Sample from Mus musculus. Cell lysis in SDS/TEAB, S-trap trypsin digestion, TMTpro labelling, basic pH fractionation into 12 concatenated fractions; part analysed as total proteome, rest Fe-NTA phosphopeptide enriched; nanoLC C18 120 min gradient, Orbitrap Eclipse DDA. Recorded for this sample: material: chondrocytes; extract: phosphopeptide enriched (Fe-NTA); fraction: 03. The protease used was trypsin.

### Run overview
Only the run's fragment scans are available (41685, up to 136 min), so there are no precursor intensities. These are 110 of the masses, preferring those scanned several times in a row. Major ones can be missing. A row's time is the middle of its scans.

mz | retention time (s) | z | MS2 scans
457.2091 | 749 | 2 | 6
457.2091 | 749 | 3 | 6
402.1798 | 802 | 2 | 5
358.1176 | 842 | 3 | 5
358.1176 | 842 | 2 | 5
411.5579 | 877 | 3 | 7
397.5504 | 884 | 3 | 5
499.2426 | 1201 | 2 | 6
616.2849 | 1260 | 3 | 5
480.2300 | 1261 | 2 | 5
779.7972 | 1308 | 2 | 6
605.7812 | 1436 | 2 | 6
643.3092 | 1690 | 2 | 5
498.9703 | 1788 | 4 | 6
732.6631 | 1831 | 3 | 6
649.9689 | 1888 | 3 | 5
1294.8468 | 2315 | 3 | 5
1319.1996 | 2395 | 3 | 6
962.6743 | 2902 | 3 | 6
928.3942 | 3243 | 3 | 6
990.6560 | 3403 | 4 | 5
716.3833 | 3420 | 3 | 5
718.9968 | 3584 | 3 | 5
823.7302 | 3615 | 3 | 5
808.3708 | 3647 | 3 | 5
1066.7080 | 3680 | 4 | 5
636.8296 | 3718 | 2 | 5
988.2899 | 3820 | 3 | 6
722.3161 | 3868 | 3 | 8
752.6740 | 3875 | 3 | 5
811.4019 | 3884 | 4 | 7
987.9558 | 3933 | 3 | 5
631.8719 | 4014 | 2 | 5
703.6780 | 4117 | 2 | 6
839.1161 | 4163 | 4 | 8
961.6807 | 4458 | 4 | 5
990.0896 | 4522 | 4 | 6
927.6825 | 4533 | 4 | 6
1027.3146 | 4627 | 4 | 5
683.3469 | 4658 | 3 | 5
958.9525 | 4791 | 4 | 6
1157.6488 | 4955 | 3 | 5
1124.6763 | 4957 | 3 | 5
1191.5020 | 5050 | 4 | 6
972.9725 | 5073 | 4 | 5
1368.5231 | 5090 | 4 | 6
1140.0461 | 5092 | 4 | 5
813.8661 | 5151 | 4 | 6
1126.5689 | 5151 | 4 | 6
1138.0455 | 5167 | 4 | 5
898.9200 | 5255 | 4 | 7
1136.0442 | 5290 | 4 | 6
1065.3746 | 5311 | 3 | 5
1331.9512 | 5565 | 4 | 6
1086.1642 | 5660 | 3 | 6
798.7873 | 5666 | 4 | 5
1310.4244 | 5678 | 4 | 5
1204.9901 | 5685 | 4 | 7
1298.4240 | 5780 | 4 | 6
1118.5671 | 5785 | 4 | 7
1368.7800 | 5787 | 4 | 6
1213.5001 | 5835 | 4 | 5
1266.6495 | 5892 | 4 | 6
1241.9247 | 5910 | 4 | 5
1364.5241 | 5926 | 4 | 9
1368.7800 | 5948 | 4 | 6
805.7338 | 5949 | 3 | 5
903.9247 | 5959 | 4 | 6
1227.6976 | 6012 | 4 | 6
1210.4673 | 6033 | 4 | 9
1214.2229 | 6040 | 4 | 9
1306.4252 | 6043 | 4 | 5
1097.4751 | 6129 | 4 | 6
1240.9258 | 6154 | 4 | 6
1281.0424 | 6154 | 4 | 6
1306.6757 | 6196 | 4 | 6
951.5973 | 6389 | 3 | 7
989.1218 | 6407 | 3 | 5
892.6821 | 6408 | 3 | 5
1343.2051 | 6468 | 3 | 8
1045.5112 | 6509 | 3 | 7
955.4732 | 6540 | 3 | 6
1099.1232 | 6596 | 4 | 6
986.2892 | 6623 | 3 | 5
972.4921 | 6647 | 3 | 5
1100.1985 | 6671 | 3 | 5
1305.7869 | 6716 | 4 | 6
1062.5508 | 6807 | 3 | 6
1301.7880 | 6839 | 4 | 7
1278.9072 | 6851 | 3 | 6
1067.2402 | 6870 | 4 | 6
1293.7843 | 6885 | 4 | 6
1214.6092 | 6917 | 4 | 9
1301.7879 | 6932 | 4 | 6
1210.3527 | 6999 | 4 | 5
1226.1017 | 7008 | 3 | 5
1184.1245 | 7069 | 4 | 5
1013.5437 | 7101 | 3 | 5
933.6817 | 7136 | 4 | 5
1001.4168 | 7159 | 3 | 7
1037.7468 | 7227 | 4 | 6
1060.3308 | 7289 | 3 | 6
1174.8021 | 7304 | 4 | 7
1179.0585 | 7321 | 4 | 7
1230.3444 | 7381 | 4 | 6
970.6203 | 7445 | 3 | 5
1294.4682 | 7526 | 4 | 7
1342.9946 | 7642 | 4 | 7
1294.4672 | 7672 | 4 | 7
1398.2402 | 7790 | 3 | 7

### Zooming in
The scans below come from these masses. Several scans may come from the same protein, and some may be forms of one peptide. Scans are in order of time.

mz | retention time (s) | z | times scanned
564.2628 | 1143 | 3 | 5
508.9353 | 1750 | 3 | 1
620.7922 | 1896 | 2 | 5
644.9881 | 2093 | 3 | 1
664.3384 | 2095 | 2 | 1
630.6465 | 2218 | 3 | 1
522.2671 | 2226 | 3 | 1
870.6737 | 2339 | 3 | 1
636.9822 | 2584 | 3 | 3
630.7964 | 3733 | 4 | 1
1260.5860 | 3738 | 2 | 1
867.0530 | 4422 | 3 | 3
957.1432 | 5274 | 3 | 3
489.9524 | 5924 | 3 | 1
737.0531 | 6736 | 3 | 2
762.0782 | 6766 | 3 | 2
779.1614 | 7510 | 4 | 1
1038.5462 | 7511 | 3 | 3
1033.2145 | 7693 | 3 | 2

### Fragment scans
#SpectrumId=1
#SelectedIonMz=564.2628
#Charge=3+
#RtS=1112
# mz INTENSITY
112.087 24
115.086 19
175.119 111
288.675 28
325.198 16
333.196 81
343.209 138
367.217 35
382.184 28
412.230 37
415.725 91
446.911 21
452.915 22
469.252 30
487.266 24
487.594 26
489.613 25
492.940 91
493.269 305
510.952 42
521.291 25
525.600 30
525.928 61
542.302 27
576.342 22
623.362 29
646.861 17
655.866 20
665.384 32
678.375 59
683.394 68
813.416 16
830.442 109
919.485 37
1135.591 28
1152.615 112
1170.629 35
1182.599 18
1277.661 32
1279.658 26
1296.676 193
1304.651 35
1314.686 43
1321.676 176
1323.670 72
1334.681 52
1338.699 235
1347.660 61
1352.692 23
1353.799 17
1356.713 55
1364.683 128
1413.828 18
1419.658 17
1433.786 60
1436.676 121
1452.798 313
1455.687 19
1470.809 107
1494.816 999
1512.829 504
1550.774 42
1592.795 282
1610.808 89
Assignments: {"y1 +R": 175.119, "y3 +PA": 343.209, "y6 2+ +PRS[+79.9663]": 382.184, "b2 +[+304.2071]-RD": 576.342, "b2 2+": 288.675, "y3-H2O": 325.198, "y4-H3PO4": 412.230, "y6-H3PO4": 665.384, "y6-H3PO4 2+": 333.196, "b6-H3PO4": 830.442, "b6-H3PO4 2+": 415.725, "b8-H3PO4 2+": 542.302, "b10-H3PO4": 1347.660, "immonium R-NH3": 112.087}
Peptide: [+304.2071]-RDGGAS[+79.9663]PRS[+79.9663]PAR
Probability correct: 0.90
Lower-ranked matches: n/a

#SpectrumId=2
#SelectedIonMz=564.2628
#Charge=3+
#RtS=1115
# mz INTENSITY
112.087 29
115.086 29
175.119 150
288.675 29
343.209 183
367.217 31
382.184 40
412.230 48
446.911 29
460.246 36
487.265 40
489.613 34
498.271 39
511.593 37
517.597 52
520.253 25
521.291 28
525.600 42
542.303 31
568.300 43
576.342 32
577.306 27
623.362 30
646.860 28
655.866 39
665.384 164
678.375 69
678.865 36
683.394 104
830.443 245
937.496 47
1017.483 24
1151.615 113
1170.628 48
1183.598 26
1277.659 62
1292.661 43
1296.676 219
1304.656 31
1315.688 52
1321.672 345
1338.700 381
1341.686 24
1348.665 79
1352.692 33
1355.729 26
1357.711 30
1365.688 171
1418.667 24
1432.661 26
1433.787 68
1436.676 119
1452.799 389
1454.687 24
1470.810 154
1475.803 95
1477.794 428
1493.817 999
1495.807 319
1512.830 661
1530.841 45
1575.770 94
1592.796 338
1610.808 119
The same precursor as scan 1 and at about the same time. The peaks in common include that scan's b2, b2 2+, y1, y3 and y6 2+.
Assignments: {"y1 +R": 175.119, "y3 +PA": 343.209, "y6 2+ +PRS[+79.9663]": 382.184, "b2 +[+304.2071]-RD": 576.342, "b2 2+": 288.675, "y4-H3PO4": 412.230, "y6-H3PO4": 665.384, "b6-H3PO4": 830.443, "b8-H3PO4 2+": 542.303, "immonium R-NH3": 112.087}
Peptide: [+304.2071]-RDGGAS[+79.9663]PRS[+79.9663]PAR
Probability correct: 0.90
Lower-ranked matches: n/a

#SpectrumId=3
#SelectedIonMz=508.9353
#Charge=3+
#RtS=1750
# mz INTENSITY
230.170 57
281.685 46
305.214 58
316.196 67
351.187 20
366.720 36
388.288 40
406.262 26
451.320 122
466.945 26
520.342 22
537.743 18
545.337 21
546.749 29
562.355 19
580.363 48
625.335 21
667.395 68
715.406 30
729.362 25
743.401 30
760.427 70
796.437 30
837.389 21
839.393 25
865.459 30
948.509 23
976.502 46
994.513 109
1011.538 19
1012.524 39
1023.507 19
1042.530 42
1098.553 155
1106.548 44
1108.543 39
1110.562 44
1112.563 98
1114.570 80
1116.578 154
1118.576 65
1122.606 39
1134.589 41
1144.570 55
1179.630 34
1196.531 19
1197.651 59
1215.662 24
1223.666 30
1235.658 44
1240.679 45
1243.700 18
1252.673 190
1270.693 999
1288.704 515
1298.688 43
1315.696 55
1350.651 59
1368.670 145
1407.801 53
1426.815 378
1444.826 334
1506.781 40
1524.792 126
Assignments: {"y1 +K[+304.2071]": 451.320, "y2 +E": 580.363, "y3 +S": 667.395, "y4 +E": 796.437, "b1 +[+304.2071]-T": 406.262, "b2 2+ +R": 281.685, "b3 +S[+79.9663]": 729.362, "b6 2+ +ESE": 537.743, "y2-H2O": 562.355, "y5-H3PO4": 865.459, "b2-NH3": 545.337, "b3-H3PO4 2+": 316.196, "b4-H3PO4": 760.427, "b6-H3PO4": 976.502, "prec": 1524.792, "tag ion": 305.214}
Peptide: [+304.2071]-TRS[+79.9663]ESEK[+304.2071]
Probability correct: 0.90
Lower-ranked matches: n/a

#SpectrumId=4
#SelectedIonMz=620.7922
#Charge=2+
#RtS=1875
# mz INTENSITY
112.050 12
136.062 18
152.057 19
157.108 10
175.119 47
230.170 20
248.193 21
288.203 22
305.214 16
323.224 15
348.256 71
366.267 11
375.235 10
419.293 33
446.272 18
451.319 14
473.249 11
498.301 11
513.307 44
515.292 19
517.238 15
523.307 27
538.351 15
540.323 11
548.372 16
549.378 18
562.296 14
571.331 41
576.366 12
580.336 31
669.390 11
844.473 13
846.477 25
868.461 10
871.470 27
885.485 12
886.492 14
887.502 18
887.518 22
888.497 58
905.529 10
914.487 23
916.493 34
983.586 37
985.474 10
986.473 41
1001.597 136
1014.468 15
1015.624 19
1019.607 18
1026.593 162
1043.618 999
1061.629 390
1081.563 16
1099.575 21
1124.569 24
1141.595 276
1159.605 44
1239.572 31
Assignments: {"y1 +R": 175.119, "y2 +L": 288.203, "y3 +S": 375.235, "y4 +A": 446.272, "y1-H2O": 157.108, "y5-H3PO4": 515.292, "tag ion": 305.214}
Peptide: [+304.2071]-S[+79.9663]RS[+79.9663]ASLR
Probability correct: 0.90
Lower-ranked matches: n/a

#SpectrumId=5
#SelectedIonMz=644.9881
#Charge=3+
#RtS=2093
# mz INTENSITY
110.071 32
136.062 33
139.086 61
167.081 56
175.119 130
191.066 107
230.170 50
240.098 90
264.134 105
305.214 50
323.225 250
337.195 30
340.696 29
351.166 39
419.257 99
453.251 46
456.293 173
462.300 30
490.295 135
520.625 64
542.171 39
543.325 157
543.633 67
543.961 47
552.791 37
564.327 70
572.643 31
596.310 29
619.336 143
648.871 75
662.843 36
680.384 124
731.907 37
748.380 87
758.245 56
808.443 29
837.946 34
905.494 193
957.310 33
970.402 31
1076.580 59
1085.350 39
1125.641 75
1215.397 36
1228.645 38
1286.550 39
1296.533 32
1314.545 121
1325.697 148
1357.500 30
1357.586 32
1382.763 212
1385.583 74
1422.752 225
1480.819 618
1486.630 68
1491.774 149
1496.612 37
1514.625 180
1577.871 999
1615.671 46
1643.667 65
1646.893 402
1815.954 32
Assignments: {"y1 +R": 175.119, "y4 +PAL": 456.293, "y5 +S": 543.325, "y6 +H": 680.384, "y6 2+": 340.696, "y7 +Q": 808.443, "y8 +P": 905.494, "y8 2+": 453.251, "immonium H": 110.071, "tag ion": 305.214}
Peptide: [+304.2071]-TSSPPSS[+79.9663]PQHSPALR
Probability correct: 0.40
Lower-ranked matches: [+304.2071]-TSS[+79.9663]PPSSPQHSPALR, 0.30; [+304.2071]-TS[+79.9663]SPPSSPQHSPALR, 0.10; [+304.2071]-TSSPPS[+79.9663]SPQHSPALR, 0.05
Positional isomers that this scan does not fully resolve.

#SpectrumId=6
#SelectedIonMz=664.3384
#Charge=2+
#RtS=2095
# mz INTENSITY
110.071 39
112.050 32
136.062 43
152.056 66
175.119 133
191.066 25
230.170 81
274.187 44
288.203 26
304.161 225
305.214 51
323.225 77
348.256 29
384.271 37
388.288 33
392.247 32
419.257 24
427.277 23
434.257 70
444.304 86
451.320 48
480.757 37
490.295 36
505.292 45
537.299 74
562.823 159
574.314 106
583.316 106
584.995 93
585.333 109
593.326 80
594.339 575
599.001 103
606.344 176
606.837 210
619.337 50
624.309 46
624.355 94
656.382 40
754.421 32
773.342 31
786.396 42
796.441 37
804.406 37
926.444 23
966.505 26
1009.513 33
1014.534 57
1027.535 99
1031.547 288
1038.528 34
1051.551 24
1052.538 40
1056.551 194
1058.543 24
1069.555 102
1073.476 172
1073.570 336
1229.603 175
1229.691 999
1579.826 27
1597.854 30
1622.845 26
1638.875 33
Assignments: {"y1 +R": 175.119, "y2 +I": 288.203, "y3 +R": 444.304, "y5 +PD": 656.382, "b1 +[+304.2071]-E": 434.257, "b2 +A": 505.292, "y3-NH3": 427.277, "y7-H3PO4": 796.441, "b3-H3PO4": 574.314, "b5-H3PO4": 786.396, "tag ion": 305.214}
Peptide: [+304.2071]-EAS[+79.9663]PDRIR
Probability correct: 0.90
Lower-ranked matches: n/a

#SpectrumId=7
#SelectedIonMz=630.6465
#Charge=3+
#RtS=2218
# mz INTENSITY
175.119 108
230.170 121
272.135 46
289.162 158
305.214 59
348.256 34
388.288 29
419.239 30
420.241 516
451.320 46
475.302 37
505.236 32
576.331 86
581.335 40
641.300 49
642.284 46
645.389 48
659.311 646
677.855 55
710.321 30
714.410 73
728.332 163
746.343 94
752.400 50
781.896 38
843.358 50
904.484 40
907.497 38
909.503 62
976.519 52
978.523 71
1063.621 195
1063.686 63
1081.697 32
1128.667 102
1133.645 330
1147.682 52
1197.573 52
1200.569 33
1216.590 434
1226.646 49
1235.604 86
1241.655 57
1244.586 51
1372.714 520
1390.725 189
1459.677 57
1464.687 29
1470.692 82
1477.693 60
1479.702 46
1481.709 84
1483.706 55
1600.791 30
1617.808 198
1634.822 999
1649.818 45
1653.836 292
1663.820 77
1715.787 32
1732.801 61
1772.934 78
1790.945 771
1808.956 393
Assignments: {"y1 +R": 175.119, "y2 +N": 289.162, "y4 +SE": 505.236, "y6 +PG": 659.311, "y10": 1470.692, "b1 +[+304.2071]-D": 420.241, "b3 2+ +PK[+304.2071]": 475.302, "y2-NH3": 272.135, "y6-H2O": 641.300, "y6-NH3": 642.284, "y7-H3PO4": 728.332, "y8-H3PO4": 843.358, "y10-H3PO4": 1372.714, "b5-H3PO4": 1133.645, "b9-H3PO4 2+": 752.400, "internal PK[+304.2071]D": 645.389, "tag ion": 305.214}
Peptide: [+304.2071]-DPK[+304.2071]DS[+79.9663]PGSENR
Probability correct: 0.99
Lower-ranked matches: n/a

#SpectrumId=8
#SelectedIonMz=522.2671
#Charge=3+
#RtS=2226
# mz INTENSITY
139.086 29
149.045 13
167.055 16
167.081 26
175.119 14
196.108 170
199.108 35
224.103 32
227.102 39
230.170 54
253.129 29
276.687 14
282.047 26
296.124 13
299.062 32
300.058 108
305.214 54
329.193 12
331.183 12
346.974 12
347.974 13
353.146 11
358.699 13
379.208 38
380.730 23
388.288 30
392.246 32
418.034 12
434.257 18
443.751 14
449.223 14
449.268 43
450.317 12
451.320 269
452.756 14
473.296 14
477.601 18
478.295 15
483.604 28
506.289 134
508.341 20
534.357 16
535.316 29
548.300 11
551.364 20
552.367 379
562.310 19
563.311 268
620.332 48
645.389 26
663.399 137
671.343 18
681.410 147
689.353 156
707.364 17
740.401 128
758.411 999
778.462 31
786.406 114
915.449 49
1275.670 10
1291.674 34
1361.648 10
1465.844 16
Assignments: {"y1 +K[+304.2071]": 451.320, "y2 +T": 552.367, "y2 2+": 276.687, "y3 +E": 681.410, "y4 +P": 778.462, "b1 +[+304.2071]-S": 392.246, "b2 +G": 449.268, "b3 +G": 506.289, "b4 +G": 563.311, "b5 +G": 620.332, "y2-H2O": 534.357, "y3-H2O": 663.399, "y4-H2O 2+": 380.730, "y6-H3PO4 2+": 452.756, "b6-H3PO4": 689.353, "b7-H3PO4": 786.406, "b8-H3PO4": 915.449, "a3": 478.295, "a4": 535.316, "internal PE-CO": 199.108, "internal PE": 227.102, "internal GGS[+79.9663]": 282.047, "tag ion": 305.214}
Peptide: [+304.2071]-SGGGGS[+79.9663]PETK[+304.2071]
Probability correct: 0.99
Lower-ranked matches: n/a

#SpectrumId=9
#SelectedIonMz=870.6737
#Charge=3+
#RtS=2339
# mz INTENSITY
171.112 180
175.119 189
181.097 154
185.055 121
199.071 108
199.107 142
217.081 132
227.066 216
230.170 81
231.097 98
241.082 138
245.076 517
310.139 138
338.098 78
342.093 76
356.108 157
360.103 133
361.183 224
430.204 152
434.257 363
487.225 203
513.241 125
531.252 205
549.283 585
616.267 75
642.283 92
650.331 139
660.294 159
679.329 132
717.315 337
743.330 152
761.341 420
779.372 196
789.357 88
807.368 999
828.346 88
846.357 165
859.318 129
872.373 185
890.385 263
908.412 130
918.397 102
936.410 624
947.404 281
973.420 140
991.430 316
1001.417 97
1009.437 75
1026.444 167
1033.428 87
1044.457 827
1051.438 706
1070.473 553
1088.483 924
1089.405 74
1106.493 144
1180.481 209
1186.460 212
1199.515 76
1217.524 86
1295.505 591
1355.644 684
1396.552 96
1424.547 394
Assignments: {"y1 +R": 175.119, "y3 +GE": 361.183, "y3 2+": 181.097, "y7": 859.318, "y9 +TE": 1089.405, "y10 +P": 1186.460, "b1 +[+304.2071]-E": 434.257, "b2 +D": 549.283, "b4 +EE": 807.368, "b5 +E": 936.410, "b6 +D": 1051.438, "b7 +E": 1180.481, "b8 +D": 1295.505, "b9 +E": 1424.547, "y4-H3PO4": 430.204, "y5-H3PO4": 531.252, "y6-H3PO4": 660.294, "y7-H3PO4": 761.341, "y8-H3PO4": 890.385, "y9-H3PO4": 991.430, "y10-H3PO4": 1088.483, "y11-H3PO4": 1217.524, "b4-H2O": 789.357, "b5-H2O": 918.397, "b6-H2O": 1033.428, "a3": 650.331, "a4": 779.372, "a5": 908.412, "a9": 1396.552, "internal PT-CO": 171.112, "internal PT": 199.107, "internal DE-CO": 217.081, "internal DE-H2O": 227.066, "internal TE": 231.097, "internal DE": 245.076, "internal DED-H2O": 342.093, "internal DED": 360.103}
Peptide: [+304.2071]-EDEEEDEDEPTETETS[+79.9663]GER
Probability correct: 0.95
Lower-ranked matches: n/a

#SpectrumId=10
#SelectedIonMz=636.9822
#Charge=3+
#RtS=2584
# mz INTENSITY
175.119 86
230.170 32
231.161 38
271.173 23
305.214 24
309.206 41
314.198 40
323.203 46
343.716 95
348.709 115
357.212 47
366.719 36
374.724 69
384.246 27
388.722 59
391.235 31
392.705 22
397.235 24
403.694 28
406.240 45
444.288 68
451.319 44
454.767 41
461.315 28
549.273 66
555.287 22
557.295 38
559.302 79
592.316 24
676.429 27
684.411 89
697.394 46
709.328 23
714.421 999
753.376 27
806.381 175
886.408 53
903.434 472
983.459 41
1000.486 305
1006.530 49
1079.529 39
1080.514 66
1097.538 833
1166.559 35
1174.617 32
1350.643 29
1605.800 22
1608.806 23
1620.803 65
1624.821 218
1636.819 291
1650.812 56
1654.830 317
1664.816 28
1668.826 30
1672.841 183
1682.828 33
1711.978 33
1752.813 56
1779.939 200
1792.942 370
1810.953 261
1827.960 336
Assignments: {"y1 +R": 175.119, "y6": 709.328, "y7 +P": 806.381, "y7 2+": 403.694, "y8 +P": 903.434, "y9 +P": 1000.486, "y10 +P": 1097.538, "y10 2+": 549.273, "b1 +[+304.2071]-R": 461.315, "b1 2+": 231.161, "b3 2+ +PS": 323.203, "y2-NH3": 271.173, "y8-NH3": 886.408, "y9-NH3": 983.459, "y10-H2O": 1079.529, "y10-NH3": 1080.514, "y11-H3PO4": 1166.559, "y13-H3PO4": 1350.643, "b3-H2O 2+": 314.198, "b4-H3PO4": 714.421, "b5-H3PO4 2+": 406.240, "b6-H3PO4 2+": 454.767, "tag ion": 305.214}
Peptide: [+304.2071]-RPSS[+79.9663]PPPPSC[+57.0215]SSLR
Probability correct: 0.95
Lower-ranked matches: n/a

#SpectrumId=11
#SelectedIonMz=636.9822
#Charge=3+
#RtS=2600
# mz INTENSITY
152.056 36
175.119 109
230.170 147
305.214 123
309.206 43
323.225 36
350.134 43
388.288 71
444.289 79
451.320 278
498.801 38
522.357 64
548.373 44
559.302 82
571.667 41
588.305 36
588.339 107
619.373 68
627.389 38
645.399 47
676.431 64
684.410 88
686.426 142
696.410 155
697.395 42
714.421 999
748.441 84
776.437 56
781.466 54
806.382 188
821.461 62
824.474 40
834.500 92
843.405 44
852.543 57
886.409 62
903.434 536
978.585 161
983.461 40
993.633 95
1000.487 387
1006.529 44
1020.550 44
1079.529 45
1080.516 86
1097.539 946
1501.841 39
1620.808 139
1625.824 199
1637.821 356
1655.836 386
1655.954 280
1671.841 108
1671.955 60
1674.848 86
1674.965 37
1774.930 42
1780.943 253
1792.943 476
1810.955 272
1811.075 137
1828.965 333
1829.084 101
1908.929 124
The same precursor as scan 10 and at about the same time. The peaks in common include scan 10's y1, y7, y8, y9 and y10.
Assignments: {"y1 +R": 175.119, "y7": 806.382, "y8 +P": 903.434, "y9 +P": 1000.487, "y10 +P": 1097.539, "b3 +[+304.2071]-RPS": 645.399, "y8-NH3": 886.409, "y9-NH3": 983.461, "y10-H2O": 1079.529, "y10-NH3": 1080.516, "b3-H2O": 627.389, "b4-H3PO4": 714.421, "prec": 1908.929, "tag ion": 305.214}
Peptide: [+304.2071]-RPSS[+79.9663]PPPPSC[+57.0215]SSLR
Probability correct: 0.90
Lower-ranked matches: n/a

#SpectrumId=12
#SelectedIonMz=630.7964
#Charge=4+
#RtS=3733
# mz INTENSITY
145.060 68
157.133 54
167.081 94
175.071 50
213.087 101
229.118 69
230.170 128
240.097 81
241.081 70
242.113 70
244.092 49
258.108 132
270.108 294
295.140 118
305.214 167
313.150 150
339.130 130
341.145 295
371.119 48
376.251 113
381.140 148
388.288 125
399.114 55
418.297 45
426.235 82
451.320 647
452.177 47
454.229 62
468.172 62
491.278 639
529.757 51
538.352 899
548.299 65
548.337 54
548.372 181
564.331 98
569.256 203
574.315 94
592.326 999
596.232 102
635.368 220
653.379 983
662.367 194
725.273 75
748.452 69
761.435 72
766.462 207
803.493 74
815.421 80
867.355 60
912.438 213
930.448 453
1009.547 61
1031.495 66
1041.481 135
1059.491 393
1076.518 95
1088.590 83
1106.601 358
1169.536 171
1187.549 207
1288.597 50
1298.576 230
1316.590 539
Assignments: {"y1 +K[+304.2071]": 451.320, "y2 +S": 538.352, "y3 +D": 653.379, "y4 +L": 766.462, "y7 +N[+0.9840]GA": 1009.547, "y8 +P": 1106.601, "b1 +[+304.2071]-A": 376.251, "b2 +D": 491.278, "b3 +T": 592.326, "y3-H2O": 635.368, "y4-H2O": 748.452, "y8-H2O": 1088.590, "b3-H2O": 574.315, "b6-H3PO4": 815.421, "b7-H3PO4": 930.448, "b8-H3PO4": 1059.491, "b9-H3PO4": 1187.549, "b10-H3PO4": 1316.590, "a3": 564.331, "internal PN[+0.9840]": 213.087, "internal LD": 229.118, "internal EQ-H2O": 240.097, "internal N[+0.9840]GA": 244.092, "internal EQ": 258.108, "internal PN[+0.9840]G": 270.108, "internal PN[+0.9840]GA": 341.145, "internal PN[+0.9840]GAL": 454.229, "internal PN[+0.9840]GALD": 569.256, "tag ion": 305.214}
Peptide: [+304.2071]-ADTPS[+79.9663]GDEQEPN[+0.9840]GALDSK[+304.2071]
Probability correct: 0.90
Lower-ranked matches: n/a

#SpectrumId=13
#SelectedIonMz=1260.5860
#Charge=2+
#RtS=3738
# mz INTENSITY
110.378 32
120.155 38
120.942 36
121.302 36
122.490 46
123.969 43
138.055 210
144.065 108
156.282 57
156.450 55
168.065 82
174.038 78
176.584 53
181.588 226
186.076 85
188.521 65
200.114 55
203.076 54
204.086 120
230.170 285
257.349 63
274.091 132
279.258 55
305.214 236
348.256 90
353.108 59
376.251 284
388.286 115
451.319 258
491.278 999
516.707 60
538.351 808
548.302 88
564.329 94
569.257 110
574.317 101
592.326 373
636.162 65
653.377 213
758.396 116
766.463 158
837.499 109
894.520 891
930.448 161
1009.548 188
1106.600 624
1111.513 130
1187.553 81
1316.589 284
Same neutral mass as scan 12, in a different charge state and at about the same time. The peaks in common include that scan's b2, b3, y1, y2, y3, y4, y7 and y8.
Assignments: {"y1 +K[+304.2071]": 451.319, "y2 +S": 538.351, "y3 +D": 653.377, "y4 +L": 766.463, "y5 +A": 837.499, "y6 +G": 894.520, "y7 +N[+0.9840]": 1009.548, "y8 +P": 1106.600, "b1 +[+304.2071]-A": 376.251, "b2 +D": 491.278, "b3 +T": 592.326, "b3-H2O": 574.317, "b5-H3PO4": 758.396, "b7-H3PO4": 930.448, "b9-H3PO4": 1187.553, "b10-H3PO4": 1316.589, "a1": 348.256, "a3": 564.329, "internal PN[+0.9840]GALD": 569.257, "tag ion": 305.214}
Peptide: [+304.2071]-ADTPS[+79.9663]GDEQEPN[+0.9840]GALDSK[+304.2071]
Probability correct: 0.90
Lower-ranked matches: n/a

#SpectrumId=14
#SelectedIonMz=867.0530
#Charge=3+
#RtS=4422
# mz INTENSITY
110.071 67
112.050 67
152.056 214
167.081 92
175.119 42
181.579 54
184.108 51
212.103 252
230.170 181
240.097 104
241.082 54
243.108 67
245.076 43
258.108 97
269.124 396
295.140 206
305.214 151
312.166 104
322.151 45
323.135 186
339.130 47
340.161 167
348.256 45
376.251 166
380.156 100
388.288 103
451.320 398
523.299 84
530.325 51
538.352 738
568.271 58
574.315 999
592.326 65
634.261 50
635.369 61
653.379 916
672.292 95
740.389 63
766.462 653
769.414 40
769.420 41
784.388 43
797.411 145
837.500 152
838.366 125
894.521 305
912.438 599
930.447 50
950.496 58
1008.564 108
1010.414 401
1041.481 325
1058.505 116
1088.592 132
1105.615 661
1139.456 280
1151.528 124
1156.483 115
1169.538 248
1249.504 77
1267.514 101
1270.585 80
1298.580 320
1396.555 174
Against scan 13, the neutral mass is about 78.98 Da heavier. The peaks in common include scan 13's b1, y1, y2, y3, y4, y5 and y6.
Assignments: {"y1 +K[+304.2071]": 451.320, "y2 +S": 538.352, "y3 +D": 653.379, "y4 +L": 766.462, "y5 +A": 837.500, "y6 +G": 894.521, "y7 +N": 1008.564, "y8 +P": 1105.615, "b1 +[+304.2071]-A": 376.251, "b3 +DT[+79.9663]": 672.292, "y3-H2O": 635.369, "y8-NH3": 1088.592, "b3-H3PO4": 574.315, "b5-H3PO4": 838.366, "b7-H3PO4": 1010.414, "b8-H3PO4": 1139.456, "b9-H3PO4": 1267.514, "b10-H3PO4": 1396.555, "a1": 348.256, "internal PN-CO": 184.108, "internal PN": 212.103, "internal EQ-H2O": 240.097, "internal NGA": 243.108, "internal DE": 245.076, "internal EQ": 258.108, "internal PNG": 269.124, "internal PNGA": 340.161, "internal PNGALD": 568.271, "tag ion": 305.214}
Peptide: [+304.2071]-ADT[+79.9663]PS[+79.9663]GDEQEPNGALDSK[+304.2071]
Probability correct: 0.99
Lower-ranked matches: n/a

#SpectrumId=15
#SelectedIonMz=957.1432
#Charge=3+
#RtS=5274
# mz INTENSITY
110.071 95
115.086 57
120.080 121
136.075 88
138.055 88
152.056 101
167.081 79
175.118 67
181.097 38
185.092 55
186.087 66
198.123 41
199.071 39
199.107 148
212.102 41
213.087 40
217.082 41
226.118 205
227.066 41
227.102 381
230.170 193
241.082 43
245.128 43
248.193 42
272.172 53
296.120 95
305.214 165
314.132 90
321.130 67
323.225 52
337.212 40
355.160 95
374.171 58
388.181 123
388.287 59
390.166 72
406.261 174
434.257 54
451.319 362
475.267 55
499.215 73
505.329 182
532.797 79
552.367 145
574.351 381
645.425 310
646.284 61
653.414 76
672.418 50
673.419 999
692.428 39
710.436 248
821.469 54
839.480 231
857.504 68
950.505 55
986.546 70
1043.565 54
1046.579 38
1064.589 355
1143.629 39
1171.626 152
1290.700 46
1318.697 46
Assignments: {"y1 +K[+304.2071]": 451.319, "y2 +T": 552.367, "y3 +T": 653.414, "y4 +G": 710.436, "y5 +E": 839.480, "y7 +PQ": 1064.589, "y7 2+": 532.797, "b1 +[+304.2071]-T": 406.261, "b2 +V": 505.329, "y4-H2O": 692.428, "y5-H2O": 821.469, "y6-NH3": 950.505, "y6-H2O 2+": 475.267, "y7-H2O": 1046.579, "b3-H3PO4": 574.351, "b4-H3PO4": 673.419, "b6-H3PO4": 857.504, "b7-H3PO4": 986.546, "b8-H3PO4": 1043.565, "b9-H3PO4": 1171.626, "b10-H3PO4": 1318.697, "internal PS-H2O": 167.081, "internal PS": 185.092, "internal GQ": 186.087, "internal PQ-CO": 198.123, "internal SE-H2O": 199.071, "internal PE-CO": 199.107, "internal SE": 217.082, "internal PQ": 226.118, "internal PE": 227.102, "internal FP": 245.128, "internal PSE": 314.132, "internal PQE": 355.160, "internal FPE": 374.171, "internal PEY": 390.166, "internal PSEGQ": 499.215, "internal PSEGQF": 646.284, "immonium F": 120.080, "immonium Y": 136.075, "tag ion": 305.214}
Peptide: [+304.2071]-TVS[+79.9663]VPSEGQFPEYPQEGTTK[+304.2071]
Probability correct: 0.98
Lower-ranked matches: n/a

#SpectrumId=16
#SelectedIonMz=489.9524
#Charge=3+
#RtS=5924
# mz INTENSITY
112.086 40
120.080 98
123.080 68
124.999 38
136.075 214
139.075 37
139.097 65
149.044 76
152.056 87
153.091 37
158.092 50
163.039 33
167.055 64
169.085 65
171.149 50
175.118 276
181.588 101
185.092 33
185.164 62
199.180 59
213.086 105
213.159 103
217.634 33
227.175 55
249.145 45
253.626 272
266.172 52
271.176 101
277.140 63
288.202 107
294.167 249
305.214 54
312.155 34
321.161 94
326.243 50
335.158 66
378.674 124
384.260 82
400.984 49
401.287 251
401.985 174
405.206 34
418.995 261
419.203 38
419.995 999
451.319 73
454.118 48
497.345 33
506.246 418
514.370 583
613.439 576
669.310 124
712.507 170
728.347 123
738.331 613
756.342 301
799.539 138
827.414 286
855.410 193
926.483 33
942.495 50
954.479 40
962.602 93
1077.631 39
Assignments: {"y1 +R": 175.118, "y4 +PSM[+15.9949]": 506.246, "y4 2+": 253.626, "b5": 962.602, "y1-NH3": 158.092, "immonium R-NH3": 112.086, "immonium F": 120.080, "tag ion": 305.214}
Peptide: [+304.2071]-RQLFLPSM[+15.9949]R
Probability correct: 0.70
Lower-ranked matches: n/a

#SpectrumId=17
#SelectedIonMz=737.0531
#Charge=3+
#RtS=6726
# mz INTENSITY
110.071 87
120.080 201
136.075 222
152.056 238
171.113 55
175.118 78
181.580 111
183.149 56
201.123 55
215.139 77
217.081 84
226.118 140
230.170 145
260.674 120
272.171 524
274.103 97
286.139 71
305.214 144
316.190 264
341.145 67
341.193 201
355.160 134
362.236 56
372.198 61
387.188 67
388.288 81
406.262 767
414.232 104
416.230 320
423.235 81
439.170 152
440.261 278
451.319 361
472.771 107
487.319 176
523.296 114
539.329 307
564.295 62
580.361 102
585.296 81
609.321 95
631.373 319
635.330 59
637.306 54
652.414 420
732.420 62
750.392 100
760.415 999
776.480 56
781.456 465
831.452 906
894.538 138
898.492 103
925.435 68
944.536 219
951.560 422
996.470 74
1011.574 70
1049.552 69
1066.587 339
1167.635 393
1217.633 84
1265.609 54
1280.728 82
Assignments: {"y1 +R": 175.118, "y2 +P": 272.171, "y3 +S[+79.9663]": 439.170, "y5 +VV": 637.306, "y6 +I": 750.392, "y11": 1265.609, "b1 +[+304.2071]-T": 406.262, "b3 +PQ": 631.373, "b4 +E": 760.415, "b5 +A": 831.452, "b6 +I": 944.536, "b9 +TDG": 1217.633, "y3-H3PO4": 341.193, "y4-H3PO4": 440.261, "y5-H3PO4": 539.329, "y6-H3PO4": 652.414, "y7-H3PO4": 781.456, "y8-H3PO4": 894.538, "y9-H3PO4": 951.560, "y10-H3PO4": 1066.587, "y11-H3PO4": 1167.635, "y12-H3PO4": 1280.728, "a4": 732.420, "internal GL": 171.113, "internal IT": 215.139, "internal TD": 217.081, "internal PQ": 226.118, "internal TDG": 274.103, "internal DGL": 286.139, "internal PQE": 355.160, "internal ITDG": 387.188, "tag ion": 305.214}
Peptide: [+304.2071]-TPQEAITDGLEIVVS[+79.9663]PR
Probability correct: 0.99
Lower-ranked matches: n/a

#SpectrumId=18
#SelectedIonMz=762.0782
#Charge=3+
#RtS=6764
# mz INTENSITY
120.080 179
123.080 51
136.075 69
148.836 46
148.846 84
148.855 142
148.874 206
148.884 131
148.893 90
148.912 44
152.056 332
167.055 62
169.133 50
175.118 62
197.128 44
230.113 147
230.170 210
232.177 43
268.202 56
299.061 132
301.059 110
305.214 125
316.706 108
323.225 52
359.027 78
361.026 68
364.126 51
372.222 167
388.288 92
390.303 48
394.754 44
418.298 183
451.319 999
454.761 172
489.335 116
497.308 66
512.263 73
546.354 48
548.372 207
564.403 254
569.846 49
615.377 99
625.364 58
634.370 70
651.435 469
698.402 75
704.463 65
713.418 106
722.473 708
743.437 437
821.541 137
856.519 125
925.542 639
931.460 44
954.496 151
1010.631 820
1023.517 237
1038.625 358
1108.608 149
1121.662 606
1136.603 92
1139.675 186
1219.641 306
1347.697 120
Assignments: {"y1 +K[+304.2071]": 451.319, "y2 +I": 564.403, "y3 +S": 651.435, "y4 +A": 722.473, "y5 +V": 821.541, "b1 +[+304.2071]-L": 418.298, "b2 +A": 489.335, "b3 +G": 546.354, "b6 +S[+79.9663]QL": 954.496, "y4-H2O": 704.463, "b4-H3PO4": 615.377, "b5-H3PO4": 743.437, "b6-H3PO4": 856.519, "b7-H3PO4": 1023.517, "b8-H3PO4": 1136.603, "a1": 390.303, "tag ion": 305.214}
Peptide: [+304.2071]-LAGS[+79.9663]QLS[+79.9663]ITQVASIK[+304.2071]
Probability correct: 0.98
Lower-ranked matches: n/a

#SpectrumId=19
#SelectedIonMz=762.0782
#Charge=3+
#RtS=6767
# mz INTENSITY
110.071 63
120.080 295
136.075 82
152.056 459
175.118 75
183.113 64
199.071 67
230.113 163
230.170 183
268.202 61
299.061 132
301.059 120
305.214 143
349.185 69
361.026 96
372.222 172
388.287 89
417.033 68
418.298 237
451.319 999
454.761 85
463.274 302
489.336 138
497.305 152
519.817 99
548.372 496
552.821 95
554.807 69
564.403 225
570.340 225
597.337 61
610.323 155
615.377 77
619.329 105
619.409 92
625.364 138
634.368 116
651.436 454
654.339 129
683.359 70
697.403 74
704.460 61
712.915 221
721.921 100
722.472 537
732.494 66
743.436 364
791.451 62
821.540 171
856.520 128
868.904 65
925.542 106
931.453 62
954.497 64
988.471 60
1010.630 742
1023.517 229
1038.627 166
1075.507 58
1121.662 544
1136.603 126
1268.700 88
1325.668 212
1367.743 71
The same precursor as scan 18 and at about the same time. Shared peaks include scan 18's b1, b2, b6, y1, y2, y3, y4 and y5.
Assignments: {"y1 +K[+304.2071]": 451.319, "y2 +I": 564.403, "y3 +S": 651.436, "y4 +A": 722.472, "y5 +V": 821.540, "b1 +[+304.2071]-L": 418.298, "b2 +A": 489.336, "b6": 954.497, "y4-H2O": 704.460, "b4-H3PO4": 615.377, "b5-H3PO4": 743.436, "b6-H3PO4": 856.520, "b7-H3PO4": 1023.517, "b8-H3PO4": 1136.603, "tag ion": 305.214}
Peptide: [+304.2071]-LAGS[+79.9663]QLS[+79.9663]ITQVASIK[+304.2071]
Probability correct: 0.95
Lower-ranked matches: n/a

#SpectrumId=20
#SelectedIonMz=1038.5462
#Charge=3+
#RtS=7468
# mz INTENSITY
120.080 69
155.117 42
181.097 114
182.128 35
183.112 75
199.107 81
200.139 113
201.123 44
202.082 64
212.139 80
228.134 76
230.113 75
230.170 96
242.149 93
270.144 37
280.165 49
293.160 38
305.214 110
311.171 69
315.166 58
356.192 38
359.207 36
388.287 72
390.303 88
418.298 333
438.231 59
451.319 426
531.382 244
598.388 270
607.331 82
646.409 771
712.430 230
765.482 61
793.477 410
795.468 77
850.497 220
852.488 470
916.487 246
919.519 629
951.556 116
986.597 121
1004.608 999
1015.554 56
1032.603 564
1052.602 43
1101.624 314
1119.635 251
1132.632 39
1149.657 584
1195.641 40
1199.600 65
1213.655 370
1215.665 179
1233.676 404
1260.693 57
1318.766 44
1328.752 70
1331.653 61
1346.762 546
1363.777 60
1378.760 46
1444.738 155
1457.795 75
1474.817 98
Assignments: {"y1 +K[+304.2071]": 451.319, "y2 +F": 598.388, "y3 +N": 712.430, "y5 +GM[+15.9949]": 916.487, "y6 +V": 1015.554, "y8 +PT": 1213.655, "y8 2+": 607.331, "b1 +[+304.2071]-L": 418.298, "b2 +L": 531.382, "b3 +D": 646.409, "b4 +F": 793.477, "b5 +G": 850.497, "b9": 1331.653, "b10 +L": 1444.738, "y4-CH4SO": 795.468, "y5-CH4SO": 852.488, "y6-CH4SO": 951.556, "y7-CH4SO": 1052.602, "y8-CH4SO": 1149.657, "y8-H2O": 1195.641, "y10-CH4SO": 1378.760, "b6-H3PO4": 919.519, "b7-H3PO4": 1032.603, "b8-H3PO4": 1119.635, "b8-H2O": 1199.600, "b9-H3PO4": 1233.676, "b10-H3PO4": 1346.762, "b11-H3PO4": 1474.817, "a1": 390.303, "a4": 765.482, "internal PT-H2O": 181.097, "internal LS-H2O": 183.112, "internal PT": 199.107, "internal NL-CO": 200.139, "internal LS": 201.123, "internal SN": 202.082, "internal NL": 228.134, "internal TQ": 230.113, "internal LQ": 242.149, "internal LSN": 315.166, "internal NLQ": 356.192, "immonium F": 120.080, "tag ion": 305.214}
Peptide: [+304.2071]-LLDFGS[+79.9663]LSNLQVTQPTVGM[+15.9949]NFK[+304.2071]
Probability correct: 0.98
Lower-ranked matches: n/a

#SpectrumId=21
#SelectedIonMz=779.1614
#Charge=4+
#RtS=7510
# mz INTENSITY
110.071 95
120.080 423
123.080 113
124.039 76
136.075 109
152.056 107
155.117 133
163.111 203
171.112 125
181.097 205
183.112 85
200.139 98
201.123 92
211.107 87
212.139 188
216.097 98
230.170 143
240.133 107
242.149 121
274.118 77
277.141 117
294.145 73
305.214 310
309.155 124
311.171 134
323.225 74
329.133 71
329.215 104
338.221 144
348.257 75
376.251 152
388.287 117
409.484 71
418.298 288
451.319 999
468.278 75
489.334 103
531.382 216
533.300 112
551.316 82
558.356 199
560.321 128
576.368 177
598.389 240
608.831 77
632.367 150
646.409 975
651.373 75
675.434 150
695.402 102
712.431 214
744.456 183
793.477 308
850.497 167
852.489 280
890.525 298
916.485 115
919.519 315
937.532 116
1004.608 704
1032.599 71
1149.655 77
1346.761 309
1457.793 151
The same neutral mass as scan 20, at another charge. A modification may sit on another residue here, which would move the fragments between the two sites. The peaks in common include scan 20's b2, b3, b4, b5, y1, y2, y3 and y5.
Assignments: {"y1 +K[+304.2071]": 451.319, "y2 +F": 598.389, "y3 +N": 712.431, "y5 +GM[+15.9949]": 916.485, "b1 +[+304.2071]-L": 418.298, "b2 +L": 531.382, "b3 +D": 646.409, "b4 +F": 793.477, "b5 +G": 850.497, "b6 +S": 937.532, "y3-NH3": 695.402, "y5-CH4SO": 852.489, "y8-CH4SO": 1149.655, "b6-H2O": 919.519, "b7-H2O": 1032.599, "b10-H3PO4": 1346.761, "internal SL-H2O": 183.112, "internal SL": 201.123, "internal LQ": 242.149, "immonium F": 120.080, "tag ion": 305.214}
Peptide: [+304.2071]-LLDFGSLS[+79.9663]NLQVTQPTVGM[+15.9949]NFK[+304.2071]
Probability correct: 0.85
Lower-ranked matches: [+304.2071]-LLDFGS[+79.9663]LSNLQVTQPTVGM[+15.9949]NFK[+304.2071], 0.15
Positional isomers that this scan does not fully resolve.

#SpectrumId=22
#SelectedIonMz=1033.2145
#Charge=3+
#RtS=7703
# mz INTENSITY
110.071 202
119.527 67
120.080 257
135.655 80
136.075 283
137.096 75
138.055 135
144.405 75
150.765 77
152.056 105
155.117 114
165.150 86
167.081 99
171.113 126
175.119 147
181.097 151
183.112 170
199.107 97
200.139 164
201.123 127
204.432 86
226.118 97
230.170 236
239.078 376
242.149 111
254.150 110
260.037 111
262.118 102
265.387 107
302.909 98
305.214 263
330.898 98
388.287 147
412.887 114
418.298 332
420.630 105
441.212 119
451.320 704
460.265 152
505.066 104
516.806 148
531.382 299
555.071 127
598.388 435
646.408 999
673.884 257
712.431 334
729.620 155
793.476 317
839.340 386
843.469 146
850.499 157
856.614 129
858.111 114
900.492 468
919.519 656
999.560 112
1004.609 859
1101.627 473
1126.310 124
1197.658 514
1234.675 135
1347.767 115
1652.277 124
Relative to scan 21, the neutral mass is about 15.99 Da lighter. The peaks in common include that scan's b1, b2, b3, b4, b5, y1, y2 and y3. Shifted by that mass: scan 21's y5 to 900.492.
Assignments: {"y1 +K[+304.2071]": 451.320, "y2 +F": 598.388, "y3 +N": 712.431, "y4 +M": 843.469, "y5 +G": 900.492, "y6 +V": 999.560, "y8 +PT": 1197.658, "b1 +[+304.2071]-L": 418.298, "b2 +L": 531.382, "b3 +D": 646.408, "b4 +F": 793.476, "b5 +G": 850.499, "b6-H3PO4": 919.519, "internal PT-CO": 171.113, "internal PT-H2O": 181.097, "internal LS-H2O": 183.112, "internal PT": 199.107, "internal LS": 201.123, "internal QP": 226.118, "internal LQ": 242.149, "internal NF": 262.118, "immonium F": 120.080, "tag ion": 305.214}
Peptide: [+304.2071]-LLDFGS[+79.9663]LSNLQVTQPTVGMNFK[+304.2071]
Probability correct: 0.98
Lower-ranked matches: n/a

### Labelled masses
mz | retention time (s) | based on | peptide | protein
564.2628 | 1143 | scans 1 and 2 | [+304.2071]-RDGGAS[+79.9663]PRS[+79.9663]PAR | Slbp
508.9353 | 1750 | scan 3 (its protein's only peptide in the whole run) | [+304.2071]-TRS[+79.9663]ESEK[+304.2071] | Nsd3 (rests on one peptide)
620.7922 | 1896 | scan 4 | [+304.2071]-S[+79.9663]RS[+79.9663]ASLR | Srsf7
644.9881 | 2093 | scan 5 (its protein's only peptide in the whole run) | [+304.2071]-TSSPPSS[+79.9663]PQHSPALR (site uncertain) | Prdm2 (rests on one peptide)
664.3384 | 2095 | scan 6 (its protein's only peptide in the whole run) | [+304.2071]-EAS[+79.9663]PDRIR | Gnptab (rests on one peptide)
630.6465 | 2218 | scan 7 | [+304.2071]-DPK[+304.2071]DS[+79.9663]PGSENR | Mycbp2
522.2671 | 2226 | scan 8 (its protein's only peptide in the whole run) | [+304.2071]-SGGGGS[+79.9663]PETK[+304.2071] | Xylt1 (rests on one peptide)
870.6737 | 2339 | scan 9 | [+304.2071]-EDEEEDEDEPTETETS[+79.9663]GER | Akt1s1
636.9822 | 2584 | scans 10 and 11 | [+304.2071]-RPSS[+79.9663]PPPPSC[+57.0215]SSLR | Znf318
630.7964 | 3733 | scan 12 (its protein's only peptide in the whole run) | [+304.2071]-ADTPS[+79.9663]GDEQEPN[+0.9840]GALDSK[+304.2071] | Srpk1 (rests on one peptide)
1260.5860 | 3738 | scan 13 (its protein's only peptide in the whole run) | [+304.2071]-ADTPS[+79.9663]GDEQEPN[+0.9840]GALDSK[+304.2071] | Srpk1 (rests on one peptide)
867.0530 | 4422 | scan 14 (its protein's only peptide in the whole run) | [+304.2071]-ADT[+79.9663]PS[+79.9663]GDEQEPNGALDSK[+304.2071] | Srpk1 (rests on one peptide)
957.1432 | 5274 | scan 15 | [+304.2071]-TVS[+79.9663]VPSEGQFPEYPQEGTTK[+304.2071] | Rasal2
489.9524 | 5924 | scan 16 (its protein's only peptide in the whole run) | [+304.2071]-RQLFLPSM[+15.9949]R (uncertain) | Rabif, if the peptide is right (rests on one peptide)
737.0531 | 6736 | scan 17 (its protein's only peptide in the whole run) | [+304.2071]-TPQEAITDGLEIVVS[+79.9663]PR | Rnf2 (rests on one peptide)
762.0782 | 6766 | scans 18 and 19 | [+304.2071]-LAGS[+79.9663]QLS[+79.9663]ITQVASIK[+304.2071] | Rasal2
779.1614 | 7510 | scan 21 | [+304.2071]-LLDFGSLS[+79.9663]NLQVTQPTVGM[+15.9949]NFK[+304.2071] (site uncertain) | Rps17
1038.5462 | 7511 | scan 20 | [+304.2071]-LLDFGS[+79.9663]LSNLQVTQPTVGM[+15.9949]NFK[+304.2071] | Rps17
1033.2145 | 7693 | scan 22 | [+304.2071]-LLDFGS[+79.9663]LSNLQVTQPTVGMNFK[+304.2071] | Rps17

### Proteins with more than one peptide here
- Scans 15, 18 and 19: 2 peptides of RAS protein activator like 2 (Rasal2, E9PW37). These scans cover residues 131-150 and 880-894 of its 1286 residues.